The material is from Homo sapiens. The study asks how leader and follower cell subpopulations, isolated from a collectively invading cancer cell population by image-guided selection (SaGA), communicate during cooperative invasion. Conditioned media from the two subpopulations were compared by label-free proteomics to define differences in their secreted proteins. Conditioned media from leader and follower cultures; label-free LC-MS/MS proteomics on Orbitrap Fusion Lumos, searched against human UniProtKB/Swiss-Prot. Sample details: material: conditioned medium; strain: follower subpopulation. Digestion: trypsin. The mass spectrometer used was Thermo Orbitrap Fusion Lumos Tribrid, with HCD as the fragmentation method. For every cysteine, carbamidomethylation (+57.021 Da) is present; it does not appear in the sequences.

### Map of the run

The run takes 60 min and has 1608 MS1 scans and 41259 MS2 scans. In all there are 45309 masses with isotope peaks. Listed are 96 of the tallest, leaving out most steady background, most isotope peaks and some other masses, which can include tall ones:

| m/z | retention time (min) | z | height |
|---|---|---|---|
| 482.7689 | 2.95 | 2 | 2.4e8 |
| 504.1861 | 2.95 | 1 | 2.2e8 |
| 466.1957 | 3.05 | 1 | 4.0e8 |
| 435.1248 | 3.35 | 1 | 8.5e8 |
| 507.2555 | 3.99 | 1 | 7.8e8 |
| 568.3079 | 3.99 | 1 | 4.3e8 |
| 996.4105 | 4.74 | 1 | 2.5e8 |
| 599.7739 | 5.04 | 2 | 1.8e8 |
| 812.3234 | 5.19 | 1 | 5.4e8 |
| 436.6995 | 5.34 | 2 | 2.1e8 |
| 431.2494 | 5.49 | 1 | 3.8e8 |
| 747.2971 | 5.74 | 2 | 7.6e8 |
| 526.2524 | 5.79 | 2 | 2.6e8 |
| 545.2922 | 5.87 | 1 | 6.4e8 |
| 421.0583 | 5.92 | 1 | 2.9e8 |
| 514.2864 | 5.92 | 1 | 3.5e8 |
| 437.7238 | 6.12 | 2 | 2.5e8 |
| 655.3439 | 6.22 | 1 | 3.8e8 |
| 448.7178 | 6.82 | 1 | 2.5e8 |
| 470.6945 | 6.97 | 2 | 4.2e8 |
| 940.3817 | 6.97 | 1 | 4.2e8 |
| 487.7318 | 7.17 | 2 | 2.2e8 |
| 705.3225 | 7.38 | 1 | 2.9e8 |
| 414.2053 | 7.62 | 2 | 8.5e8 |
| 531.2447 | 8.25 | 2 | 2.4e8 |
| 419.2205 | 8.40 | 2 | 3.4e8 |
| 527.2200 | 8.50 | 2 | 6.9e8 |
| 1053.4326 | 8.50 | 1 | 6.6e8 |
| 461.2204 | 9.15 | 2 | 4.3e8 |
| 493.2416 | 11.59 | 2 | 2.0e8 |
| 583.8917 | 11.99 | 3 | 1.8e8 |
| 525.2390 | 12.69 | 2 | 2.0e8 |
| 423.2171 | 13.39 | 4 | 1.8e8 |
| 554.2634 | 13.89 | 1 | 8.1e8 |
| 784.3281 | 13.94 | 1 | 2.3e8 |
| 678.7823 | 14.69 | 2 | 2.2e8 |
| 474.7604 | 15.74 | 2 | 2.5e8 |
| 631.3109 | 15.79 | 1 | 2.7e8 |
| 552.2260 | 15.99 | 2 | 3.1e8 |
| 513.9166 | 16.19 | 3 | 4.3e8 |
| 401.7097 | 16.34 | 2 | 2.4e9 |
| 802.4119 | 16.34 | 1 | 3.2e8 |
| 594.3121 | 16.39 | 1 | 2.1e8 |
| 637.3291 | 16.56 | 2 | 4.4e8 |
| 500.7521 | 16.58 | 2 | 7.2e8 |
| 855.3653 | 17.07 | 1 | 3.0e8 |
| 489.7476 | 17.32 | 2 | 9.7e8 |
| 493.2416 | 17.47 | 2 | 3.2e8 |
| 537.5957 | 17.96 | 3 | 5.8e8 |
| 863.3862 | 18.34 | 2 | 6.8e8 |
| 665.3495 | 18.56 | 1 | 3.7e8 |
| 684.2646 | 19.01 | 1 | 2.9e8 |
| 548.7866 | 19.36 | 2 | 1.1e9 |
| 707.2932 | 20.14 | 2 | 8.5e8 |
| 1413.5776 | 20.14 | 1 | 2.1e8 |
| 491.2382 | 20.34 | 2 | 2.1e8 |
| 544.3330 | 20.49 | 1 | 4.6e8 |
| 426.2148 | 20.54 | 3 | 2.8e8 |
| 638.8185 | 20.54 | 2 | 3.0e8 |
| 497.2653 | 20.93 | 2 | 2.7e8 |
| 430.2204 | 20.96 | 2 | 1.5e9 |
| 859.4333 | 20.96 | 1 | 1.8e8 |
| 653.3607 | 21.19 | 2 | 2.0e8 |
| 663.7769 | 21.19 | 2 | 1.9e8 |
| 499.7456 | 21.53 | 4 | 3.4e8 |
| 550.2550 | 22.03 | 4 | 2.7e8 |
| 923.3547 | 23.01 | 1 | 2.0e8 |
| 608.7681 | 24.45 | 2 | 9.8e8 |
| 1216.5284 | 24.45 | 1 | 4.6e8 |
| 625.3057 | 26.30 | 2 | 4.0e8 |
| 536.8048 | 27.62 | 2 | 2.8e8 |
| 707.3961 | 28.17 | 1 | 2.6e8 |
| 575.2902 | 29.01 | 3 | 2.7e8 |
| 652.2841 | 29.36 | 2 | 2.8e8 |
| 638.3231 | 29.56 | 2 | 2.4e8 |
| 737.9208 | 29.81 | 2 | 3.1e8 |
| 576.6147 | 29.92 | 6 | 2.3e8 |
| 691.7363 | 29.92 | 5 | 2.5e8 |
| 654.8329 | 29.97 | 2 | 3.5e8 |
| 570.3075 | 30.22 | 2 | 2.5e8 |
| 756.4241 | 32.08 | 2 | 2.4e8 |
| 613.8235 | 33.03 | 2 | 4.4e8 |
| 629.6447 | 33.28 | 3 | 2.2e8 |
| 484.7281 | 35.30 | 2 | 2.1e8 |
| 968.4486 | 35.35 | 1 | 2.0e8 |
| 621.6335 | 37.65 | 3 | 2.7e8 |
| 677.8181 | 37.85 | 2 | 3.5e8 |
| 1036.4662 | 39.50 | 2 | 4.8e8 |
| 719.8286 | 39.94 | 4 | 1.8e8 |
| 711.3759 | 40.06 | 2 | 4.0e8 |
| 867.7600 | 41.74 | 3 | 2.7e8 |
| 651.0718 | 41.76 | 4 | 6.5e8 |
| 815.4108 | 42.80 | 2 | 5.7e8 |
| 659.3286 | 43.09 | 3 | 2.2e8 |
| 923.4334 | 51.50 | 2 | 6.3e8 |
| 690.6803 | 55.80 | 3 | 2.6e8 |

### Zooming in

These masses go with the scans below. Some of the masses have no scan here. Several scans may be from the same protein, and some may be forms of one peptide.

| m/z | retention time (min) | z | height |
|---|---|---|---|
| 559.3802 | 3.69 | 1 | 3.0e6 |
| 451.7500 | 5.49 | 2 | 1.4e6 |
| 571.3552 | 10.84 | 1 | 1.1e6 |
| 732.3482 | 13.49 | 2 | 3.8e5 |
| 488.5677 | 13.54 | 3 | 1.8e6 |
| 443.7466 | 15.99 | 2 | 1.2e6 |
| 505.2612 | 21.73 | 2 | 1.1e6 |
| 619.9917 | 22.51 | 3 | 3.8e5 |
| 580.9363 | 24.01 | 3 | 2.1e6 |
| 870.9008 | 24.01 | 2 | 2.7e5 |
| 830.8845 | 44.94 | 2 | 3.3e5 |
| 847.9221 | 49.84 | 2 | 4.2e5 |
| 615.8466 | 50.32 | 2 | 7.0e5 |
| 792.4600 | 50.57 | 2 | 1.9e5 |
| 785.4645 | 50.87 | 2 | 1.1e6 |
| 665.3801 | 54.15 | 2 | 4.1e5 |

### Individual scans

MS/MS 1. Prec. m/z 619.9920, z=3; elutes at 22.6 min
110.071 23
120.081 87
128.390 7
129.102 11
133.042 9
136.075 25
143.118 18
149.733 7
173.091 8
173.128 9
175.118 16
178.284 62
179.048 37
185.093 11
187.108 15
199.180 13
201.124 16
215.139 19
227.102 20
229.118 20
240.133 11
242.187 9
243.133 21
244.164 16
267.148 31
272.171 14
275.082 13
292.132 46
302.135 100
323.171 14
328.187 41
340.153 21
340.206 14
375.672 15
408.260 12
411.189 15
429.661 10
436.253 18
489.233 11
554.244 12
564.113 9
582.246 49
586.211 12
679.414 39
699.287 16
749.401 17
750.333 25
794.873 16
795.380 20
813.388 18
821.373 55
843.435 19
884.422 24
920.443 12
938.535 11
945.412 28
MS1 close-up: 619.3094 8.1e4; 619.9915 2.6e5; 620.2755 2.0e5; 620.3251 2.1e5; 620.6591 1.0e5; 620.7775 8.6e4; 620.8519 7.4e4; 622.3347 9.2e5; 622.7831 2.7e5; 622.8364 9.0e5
Identified fragments:
mz,ion
821.373,b9
582.246,b6
679.414,y7
750.333,b8
110.071,immonium H
340.153,b7^2
436.253,int PPGAI
244.164,y2
411.189,b9^2
375.672,b8^2
323.171,int PPGA
340.206,y7^2
920.443,b10
938.535,y10
129.102,y1-H2O
240.133,int APA
133.042,immonium C(cam)
Call: HGGVCAPAAVATSPPGAIPK, 90%
Protein: Transforming acidic coiled-coil-containing protein 3 (TACC3, Q9Y6A5)

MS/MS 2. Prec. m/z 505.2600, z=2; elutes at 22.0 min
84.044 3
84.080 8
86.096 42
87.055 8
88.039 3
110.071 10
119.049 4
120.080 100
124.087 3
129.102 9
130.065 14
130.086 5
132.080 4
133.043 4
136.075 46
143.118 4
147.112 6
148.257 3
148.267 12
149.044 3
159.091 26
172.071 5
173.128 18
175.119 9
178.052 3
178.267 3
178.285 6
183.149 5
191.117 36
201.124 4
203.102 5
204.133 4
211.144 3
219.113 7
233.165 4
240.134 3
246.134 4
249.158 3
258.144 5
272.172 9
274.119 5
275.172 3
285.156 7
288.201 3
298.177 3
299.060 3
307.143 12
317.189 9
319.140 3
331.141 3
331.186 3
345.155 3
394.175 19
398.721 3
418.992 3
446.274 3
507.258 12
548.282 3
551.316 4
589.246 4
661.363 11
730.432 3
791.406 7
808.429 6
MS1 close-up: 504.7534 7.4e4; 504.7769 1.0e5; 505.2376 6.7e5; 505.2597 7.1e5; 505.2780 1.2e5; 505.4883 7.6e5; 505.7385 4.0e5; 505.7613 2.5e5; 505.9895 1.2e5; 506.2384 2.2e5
Identified fragments:
mz,ion
120.080,immonium F
86.096,immonium L/I
191.117,a2
394.175,y3
173.128,int LS-CO
307.143,y2
507.258,y4
129.102,y1-H2O
84.080,immonium K-NH3
87.055,immonium N
285.156,int GNI
219.113,b2
791.406,y7
147.112,y1
172.071,int GN
130.086,y1-NH3
133.043,immonium C(cam)
201.124,int LS
319.140,int FGN
Call: AFGNILSCK, 70% / anything else, 30%
Protein: Polyadenylate-binding protein 1 (PABPC1, P11940) (or a close relative), if the peptide is right

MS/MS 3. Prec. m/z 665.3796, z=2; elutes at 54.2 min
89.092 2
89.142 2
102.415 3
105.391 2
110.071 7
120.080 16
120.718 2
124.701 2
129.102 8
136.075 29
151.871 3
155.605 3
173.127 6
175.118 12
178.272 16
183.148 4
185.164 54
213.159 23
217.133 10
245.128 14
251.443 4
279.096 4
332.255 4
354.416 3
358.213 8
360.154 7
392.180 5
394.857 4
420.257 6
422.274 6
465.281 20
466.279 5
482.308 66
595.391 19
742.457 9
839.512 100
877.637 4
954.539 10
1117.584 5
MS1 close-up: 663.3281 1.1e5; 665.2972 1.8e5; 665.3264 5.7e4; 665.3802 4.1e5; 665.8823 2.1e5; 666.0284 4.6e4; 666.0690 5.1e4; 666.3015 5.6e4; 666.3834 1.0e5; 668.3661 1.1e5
Identified fragments:
mz,ion
839.512,y7
482.308,y4
185.164,a2
136.075,immonium Y
213.159,b2
465.281,y4-NH3
595.391,y5
120.080,immonium F
245.128,int PF
175.118,y1
954.539,y8
217.133,int PF-CO
742.457,y6
358.213,b3-H2O
360.154,int DPF
420.257,y7^2
392.180,int LYD
279.096,int YD
Call: VLYDPFLPPLR, 99%
Protein: Carbonic anhydrase-related protein 11 (CA11, O75493)

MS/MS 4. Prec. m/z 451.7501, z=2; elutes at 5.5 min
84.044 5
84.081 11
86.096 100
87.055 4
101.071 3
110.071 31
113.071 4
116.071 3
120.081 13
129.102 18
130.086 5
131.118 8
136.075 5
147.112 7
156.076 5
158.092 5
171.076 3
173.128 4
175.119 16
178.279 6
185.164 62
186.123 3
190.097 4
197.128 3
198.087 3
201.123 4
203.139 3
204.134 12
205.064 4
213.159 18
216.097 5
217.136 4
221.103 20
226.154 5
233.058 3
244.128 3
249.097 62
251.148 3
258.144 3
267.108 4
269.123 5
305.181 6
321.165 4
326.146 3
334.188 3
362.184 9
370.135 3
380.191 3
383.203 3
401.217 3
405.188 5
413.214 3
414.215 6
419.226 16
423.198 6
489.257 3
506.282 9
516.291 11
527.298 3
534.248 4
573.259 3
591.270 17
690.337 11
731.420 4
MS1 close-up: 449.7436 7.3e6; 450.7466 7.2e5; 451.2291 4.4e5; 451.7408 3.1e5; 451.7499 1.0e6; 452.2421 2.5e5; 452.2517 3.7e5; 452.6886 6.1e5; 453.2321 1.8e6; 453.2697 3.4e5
Identified fragments:
mz,ion
86.096,immonium L/I
185.164,a2
213.159,b2
129.102,y1-H2O
591.270,y7
419.226,y5
204.134,y2
84.081,immonium K-NH3
690.337,y8
147.112,y1
305.181,y3
130.086,y1-NH3
216.097,int GGT
534.248,y6
573.259,y7-H2O
186.123,y2-H2O
401.217,y5-H2O
198.087,int GGT-H2O
Call: VLVGDGGTGK, 99%
Protein: GTP-binding nuclear protein Ran (RAN, P62826)

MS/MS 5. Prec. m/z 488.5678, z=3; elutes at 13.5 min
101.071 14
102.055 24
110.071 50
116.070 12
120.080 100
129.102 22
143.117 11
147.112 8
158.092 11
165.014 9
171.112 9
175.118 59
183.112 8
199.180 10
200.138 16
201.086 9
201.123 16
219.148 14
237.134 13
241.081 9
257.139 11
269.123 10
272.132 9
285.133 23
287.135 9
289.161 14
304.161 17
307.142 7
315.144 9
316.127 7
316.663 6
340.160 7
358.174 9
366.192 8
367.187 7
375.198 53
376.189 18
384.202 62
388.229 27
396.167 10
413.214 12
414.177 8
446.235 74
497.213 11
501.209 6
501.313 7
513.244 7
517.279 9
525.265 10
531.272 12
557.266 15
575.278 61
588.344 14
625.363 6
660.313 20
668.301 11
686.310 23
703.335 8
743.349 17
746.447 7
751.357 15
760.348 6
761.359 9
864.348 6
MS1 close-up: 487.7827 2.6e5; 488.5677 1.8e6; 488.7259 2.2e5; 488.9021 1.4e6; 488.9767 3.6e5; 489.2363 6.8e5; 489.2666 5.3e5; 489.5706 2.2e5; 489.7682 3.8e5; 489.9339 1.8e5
Identified fragments:
mz,ion
120.080,immonium F
446.235,y4
384.202,b3
575.278,y5
175.118,y1
375.198,y3
110.071,immonium H
102.055,immonium E
686.310,y6-NH3
285.133,int HF
660.313,b5
304.161,y2
743.349,b6-H2O
557.266,y5-H2O
101.071,immonium Q
219.148,a2
237.134,int VH
531.272,b4
158.092,y1-NH3
257.139,int HF-CO
396.167,int HFE-H2O
287.135,y2-NH3
761.359,b6
201.086,int EA
358.174,y3-NH3
366.192,b3-H2O
703.335,y6
414.177,int HFE
513.244,int VHFE
Call: FVHFETQEAAER, 99%
Protein: Polyadenylate-binding protein 1 (PABPC1, P11940)

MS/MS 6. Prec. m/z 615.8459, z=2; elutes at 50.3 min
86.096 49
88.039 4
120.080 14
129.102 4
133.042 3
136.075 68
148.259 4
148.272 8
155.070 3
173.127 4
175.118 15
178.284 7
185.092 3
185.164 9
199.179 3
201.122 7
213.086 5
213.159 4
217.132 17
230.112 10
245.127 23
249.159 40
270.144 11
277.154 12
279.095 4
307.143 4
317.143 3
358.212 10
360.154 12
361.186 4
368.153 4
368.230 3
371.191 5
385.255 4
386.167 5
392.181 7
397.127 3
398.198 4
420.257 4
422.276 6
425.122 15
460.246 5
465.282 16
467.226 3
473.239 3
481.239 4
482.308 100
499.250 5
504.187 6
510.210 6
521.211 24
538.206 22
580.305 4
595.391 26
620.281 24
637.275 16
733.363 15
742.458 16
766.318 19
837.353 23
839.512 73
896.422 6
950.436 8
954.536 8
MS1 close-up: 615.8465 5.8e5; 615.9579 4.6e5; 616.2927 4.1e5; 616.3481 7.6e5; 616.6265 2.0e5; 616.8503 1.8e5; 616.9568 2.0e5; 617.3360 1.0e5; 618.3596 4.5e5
Against scan 3, this peptide measures about 99.07 Da lighter. Recurring here: that scan's y1, y4, y5, y6, y7, y7^2 and y8.
Identified fragments:
mz,ion
482.308,y4
839.512,y7
136.075,immonium Y
86.096,immonium L/I
249.159,a2
595.391,y5
245.127,int PF
217.132,int PF-CO
465.282,y4-NH3
742.458,y6
175.118,y1
120.080,immonium F
277.154,b2
360.154,int DPF
358.212,int PFL
954.536,y8
392.181,b3
213.086,int DP
88.039,immonium D
279.095,int YD
385.255,y3
420.257,y7^2
368.230,y3-NH3
185.092,int DP-CO
473.239,int DPFL
Call: LYDPFLPPLR, 99%
Protein: Carbonic anhydrase-related protein 11 (CA11, O75493)

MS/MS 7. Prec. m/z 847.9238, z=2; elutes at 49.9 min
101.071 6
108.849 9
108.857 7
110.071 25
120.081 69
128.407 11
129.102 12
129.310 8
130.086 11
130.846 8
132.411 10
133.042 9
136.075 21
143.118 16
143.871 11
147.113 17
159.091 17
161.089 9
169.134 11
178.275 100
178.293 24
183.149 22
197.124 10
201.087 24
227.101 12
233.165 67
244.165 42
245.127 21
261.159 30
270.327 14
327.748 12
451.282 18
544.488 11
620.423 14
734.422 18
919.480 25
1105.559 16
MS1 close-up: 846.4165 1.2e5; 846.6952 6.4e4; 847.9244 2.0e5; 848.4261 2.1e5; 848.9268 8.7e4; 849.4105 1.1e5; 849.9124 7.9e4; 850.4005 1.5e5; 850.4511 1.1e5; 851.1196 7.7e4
Identified fragments:
mz,ion
120.081,immonium F
233.165,a2
244.165,y2
261.159,b2
919.480,y8
201.087,int AE
136.075,immonium Y
734.422,y6
147.113,y1
159.091,immonium W
1105.559,y9
129.102,y1-H2O
130.086,y1-NH3
101.071,immonium Q
Call: LFAEEWGQYVDLPK, 85% / anything else, 15%
Protein: Isochorismatase domain-containing protein 1 (ISOC1, Q96CN7)

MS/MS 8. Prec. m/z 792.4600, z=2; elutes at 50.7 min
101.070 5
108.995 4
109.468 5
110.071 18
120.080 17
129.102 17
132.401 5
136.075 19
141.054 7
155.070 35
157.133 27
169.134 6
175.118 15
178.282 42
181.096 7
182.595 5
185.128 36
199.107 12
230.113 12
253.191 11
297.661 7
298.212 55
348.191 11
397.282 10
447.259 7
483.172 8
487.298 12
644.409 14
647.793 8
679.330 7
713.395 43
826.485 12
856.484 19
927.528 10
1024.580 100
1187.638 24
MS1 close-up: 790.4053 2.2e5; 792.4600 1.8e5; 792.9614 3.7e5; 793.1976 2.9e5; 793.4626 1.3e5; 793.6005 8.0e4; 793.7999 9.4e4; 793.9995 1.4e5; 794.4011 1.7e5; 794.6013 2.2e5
Identified fragments:
mz,ion
1024.580,y9
298.212,b3
713.395,y6
185.128,b2
157.133,a2
1187.638,y10
136.075,immonium Y
175.118,y1
487.298,y4
826.485,y7
199.107,int PT
927.528,y8
397.282,b4
181.096,int PT-H2O
101.070,immonium Q
Call: ALLVYPTLPEALQR, 99%
Protein: N-acetylglucosamine-1-phosphotransferase subunit gamma (GNPTG, Q9UJJ9)

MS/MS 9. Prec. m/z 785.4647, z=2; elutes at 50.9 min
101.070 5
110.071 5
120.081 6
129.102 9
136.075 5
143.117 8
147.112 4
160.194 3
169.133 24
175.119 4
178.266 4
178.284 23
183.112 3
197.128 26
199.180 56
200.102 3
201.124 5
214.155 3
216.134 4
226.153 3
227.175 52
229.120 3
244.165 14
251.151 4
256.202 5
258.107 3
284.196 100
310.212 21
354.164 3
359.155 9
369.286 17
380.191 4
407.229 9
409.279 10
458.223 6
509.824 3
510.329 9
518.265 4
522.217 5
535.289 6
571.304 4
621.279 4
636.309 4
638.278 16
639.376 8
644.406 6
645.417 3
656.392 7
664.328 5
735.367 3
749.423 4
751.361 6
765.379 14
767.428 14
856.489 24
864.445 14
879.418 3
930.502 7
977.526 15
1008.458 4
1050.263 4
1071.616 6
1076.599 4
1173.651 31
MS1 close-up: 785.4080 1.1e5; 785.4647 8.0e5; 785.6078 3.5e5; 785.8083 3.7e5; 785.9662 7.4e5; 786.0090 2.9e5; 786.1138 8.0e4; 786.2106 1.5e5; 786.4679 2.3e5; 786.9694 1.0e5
Identified fragments:
mz,ion
284.196,b3
199.180,a2
227.175,b2
1173.651,y10
197.128,int PV
169.133,int PV-CO
310.212,int IPV
977.526,y8
765.379,y6
244.165,y2
864.445,y7
409.279,int PVIV
359.155,int TEQ
129.102,y1-H2O
407.229,y3
510.329,int PVIVT
458.223,int VTEQ
535.289,y4
201.124,int VT
522.217,int TEQY
664.328,y5
256.202,a3
101.070,immonium Q
136.075,immonium Y
518.265,y4-NH3
1076.599,y9
147.112,y1
226.153,y2-H2O
258.107,int EQ
183.112,int VT-H2O
Call: ILGIPVIVTEQYPK, 99%
Protein: Isochorismatase domain-containing protein 1 (ISOC1, Q96CN7)
Likely co-fragmented peptide: LHEEEIQELQAQIQEQHVQIDVDVSKPDLTAALR [z=5] - y1 175.119, b2 251.151, b3 380.191, b5 638.278, y6 644.406, b6 751.361, y8 856.489, b7 879.418, b8 1008.458, y10 1071.616

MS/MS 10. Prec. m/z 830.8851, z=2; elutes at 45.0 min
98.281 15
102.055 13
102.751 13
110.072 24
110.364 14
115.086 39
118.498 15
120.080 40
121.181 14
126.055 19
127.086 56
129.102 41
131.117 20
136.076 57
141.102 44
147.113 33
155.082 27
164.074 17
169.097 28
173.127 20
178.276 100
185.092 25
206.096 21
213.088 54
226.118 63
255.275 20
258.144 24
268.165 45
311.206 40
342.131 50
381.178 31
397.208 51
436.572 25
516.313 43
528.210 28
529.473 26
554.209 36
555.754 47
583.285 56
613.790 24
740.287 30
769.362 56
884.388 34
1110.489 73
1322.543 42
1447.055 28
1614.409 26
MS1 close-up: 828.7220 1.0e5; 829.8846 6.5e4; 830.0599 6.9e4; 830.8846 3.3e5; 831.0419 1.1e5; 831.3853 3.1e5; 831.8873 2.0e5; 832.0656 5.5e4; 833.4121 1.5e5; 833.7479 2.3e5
Identified fragments:
mz,ion
1110.489,y8
226.118,int GPA
136.076,immonium Y
769.362,y5
583.285,y4
397.208,y3
342.131,int DPE
555.754,y8^2
268.165,b3
1322.543,y10
129.102,y1-H2O
554.209,int PDPED
884.388,y6
147.113,y1
381.178,int PAPD
740.287,int PDPEDW
528.210,int PEDW
102.055,immonium E
Call: IGPAPDPEDWWSYK, 99%
Protein: Carbonic anhydrase-related protein 11 (CA11, O75493)

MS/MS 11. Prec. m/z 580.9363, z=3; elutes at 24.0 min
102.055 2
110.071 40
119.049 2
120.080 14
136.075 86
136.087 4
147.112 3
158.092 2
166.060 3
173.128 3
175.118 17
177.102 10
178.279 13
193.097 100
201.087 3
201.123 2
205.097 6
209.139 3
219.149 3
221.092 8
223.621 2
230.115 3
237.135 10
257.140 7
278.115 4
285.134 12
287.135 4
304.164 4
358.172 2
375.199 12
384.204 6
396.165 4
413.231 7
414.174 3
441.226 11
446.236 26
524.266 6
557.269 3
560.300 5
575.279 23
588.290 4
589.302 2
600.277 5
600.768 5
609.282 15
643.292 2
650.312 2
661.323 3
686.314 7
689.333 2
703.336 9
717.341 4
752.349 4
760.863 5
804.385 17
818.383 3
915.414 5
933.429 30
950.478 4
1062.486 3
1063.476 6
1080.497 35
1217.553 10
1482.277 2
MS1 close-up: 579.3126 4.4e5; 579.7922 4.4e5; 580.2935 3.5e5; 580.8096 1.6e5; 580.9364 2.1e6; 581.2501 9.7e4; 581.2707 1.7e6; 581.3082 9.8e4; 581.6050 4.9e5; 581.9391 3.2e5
Compared with scan 5, this peptide measures about 277.11 Da heavier. Shared peaks include scan 5's y1, y2, y3, y4, y5 and y6.
Identified fragments:
mz,ion
193.097,a2
136.075,immonium Y
110.071,immonium H
1080.497,y9
933.429,y8
446.236,y4
575.279,y5
175.118,y1
804.385,y7
609.282,y10^2
120.080,immonium F
375.199,y3
285.134,int HF
441.226,int GFVH
177.102,int GF-CO
237.135,int VH
1217.553,y10
703.336,y6
221.092,b2
686.314,y6-NH3
257.140,int HF-CO
384.204,int FVH
1063.476,y9-NH3
205.097,int GF
760.863,y13^2
915.414,y8-H2O
600.277,y10-H2O^2
600.768,y10-NH3^2
396.165,int HFE-H2O
278.115,b3
287.135,y2-NH3
752.349,y13-NH3^2
304.164,y2
201.087,int EA
209.139,int VH-CO
557.269,y5-H2O
1062.486,y9-H2O
230.115,int TQ
414.174,int HFE
102.055,immonium E
223.621,y4^2
358.172,y3-NH3
158.092,y1-NH3
Call: GYGFVHFETQEAAER, 99%
Protein: Polyadenylate-binding protein 1 (PABPC1, P11940)

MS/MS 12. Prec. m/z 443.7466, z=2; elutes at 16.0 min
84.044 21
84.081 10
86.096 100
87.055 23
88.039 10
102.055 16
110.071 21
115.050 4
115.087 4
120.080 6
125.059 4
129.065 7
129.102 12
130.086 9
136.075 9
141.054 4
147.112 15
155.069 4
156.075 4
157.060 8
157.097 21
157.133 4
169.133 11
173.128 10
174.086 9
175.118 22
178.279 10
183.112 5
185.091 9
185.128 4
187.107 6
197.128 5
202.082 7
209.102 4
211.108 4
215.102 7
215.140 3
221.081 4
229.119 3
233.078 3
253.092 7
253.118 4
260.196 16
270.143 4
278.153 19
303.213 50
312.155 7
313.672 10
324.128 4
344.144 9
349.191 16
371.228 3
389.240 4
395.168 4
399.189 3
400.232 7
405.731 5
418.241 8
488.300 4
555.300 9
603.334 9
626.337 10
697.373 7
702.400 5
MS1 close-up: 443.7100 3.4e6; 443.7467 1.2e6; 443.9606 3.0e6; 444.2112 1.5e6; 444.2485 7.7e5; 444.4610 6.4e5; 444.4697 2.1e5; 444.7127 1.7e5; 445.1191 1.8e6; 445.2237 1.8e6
Identified fragments:
mz,ion
86.096,immonium L/I
157.097,a2
84.044,immonium E-H2O
260.196,y2
102.055,immonium E
147.112,y1
129.102,y1-H2O
84.081,immonium K-NH3
88.039,immonium D
603.334,y5
130.086,y1-NH3
344.144,int DVE
185.091,b2
400.232,y7^2
312.155,int PVD
702.400,y6
488.300,y4
389.240,y3
371.228,y3-H2O
399.189,b4
Call: SPVDVELK, 99%
Protein: Carbonic anhydrase-related protein 11 (CA11, O75493)

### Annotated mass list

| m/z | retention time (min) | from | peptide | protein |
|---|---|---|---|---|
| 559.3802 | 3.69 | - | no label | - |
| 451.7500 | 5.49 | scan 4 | VLVGDGGTGK | RAN |
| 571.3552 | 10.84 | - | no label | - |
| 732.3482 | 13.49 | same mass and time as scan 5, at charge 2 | FVHFETQEAAER | PABPC1 |
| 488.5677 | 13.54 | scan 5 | FVHFETQEAAER | PABPC1 |
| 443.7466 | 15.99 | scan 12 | SPVDVELK | CA11 |
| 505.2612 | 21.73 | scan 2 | AFGNILSCK (uncertain) | PABPC1 (or a close relative), if the peptide is right |
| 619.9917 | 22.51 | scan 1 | HGGVCAPAAVATSPPGAIPK | TACC3 |
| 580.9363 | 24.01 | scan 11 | GYGFVHFETQEAAER | PABPC1 |
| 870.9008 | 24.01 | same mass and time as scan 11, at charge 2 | GYGFVHFETQEAAER | PABPC1 |
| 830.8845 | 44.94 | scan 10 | IGPAPDPEDWWSYK | CA11 |
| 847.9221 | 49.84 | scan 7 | LFAEEWGQYVDLPK | ISOC1 |
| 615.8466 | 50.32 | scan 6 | LYDPFLPPLR | CA11 |
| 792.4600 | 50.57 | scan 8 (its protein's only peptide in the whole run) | ALLVYPTLPEALQR | GNPTG (rests on one peptide) |
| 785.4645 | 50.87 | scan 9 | ILGIPVIVTEQYPK | ISOC1 |
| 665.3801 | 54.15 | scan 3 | VLYDPFLPPLR | CA11 |

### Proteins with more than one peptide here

- Scans 3, 6, 10 and 12: 4 peptides of Carbonic anhydrase-related protein 11 (CA11, O75493). These scans cover residues 25-38, 69-76 and 78-88 of its 328 residues.
- Scans 5 and 11: 2 peptides of Polyadenylate-binding protein 1 (PABPC1, P11940). These scans cover residues 139-153 of its 636 residues. Scan 2 may belong here too.
- Scans 7 and 9: 2 peptides of Isochorismatase domain-containing protein 1 (ISOC1, Q96CN7). These scans cover residues 72-85 and 149-162 of its 298 residues.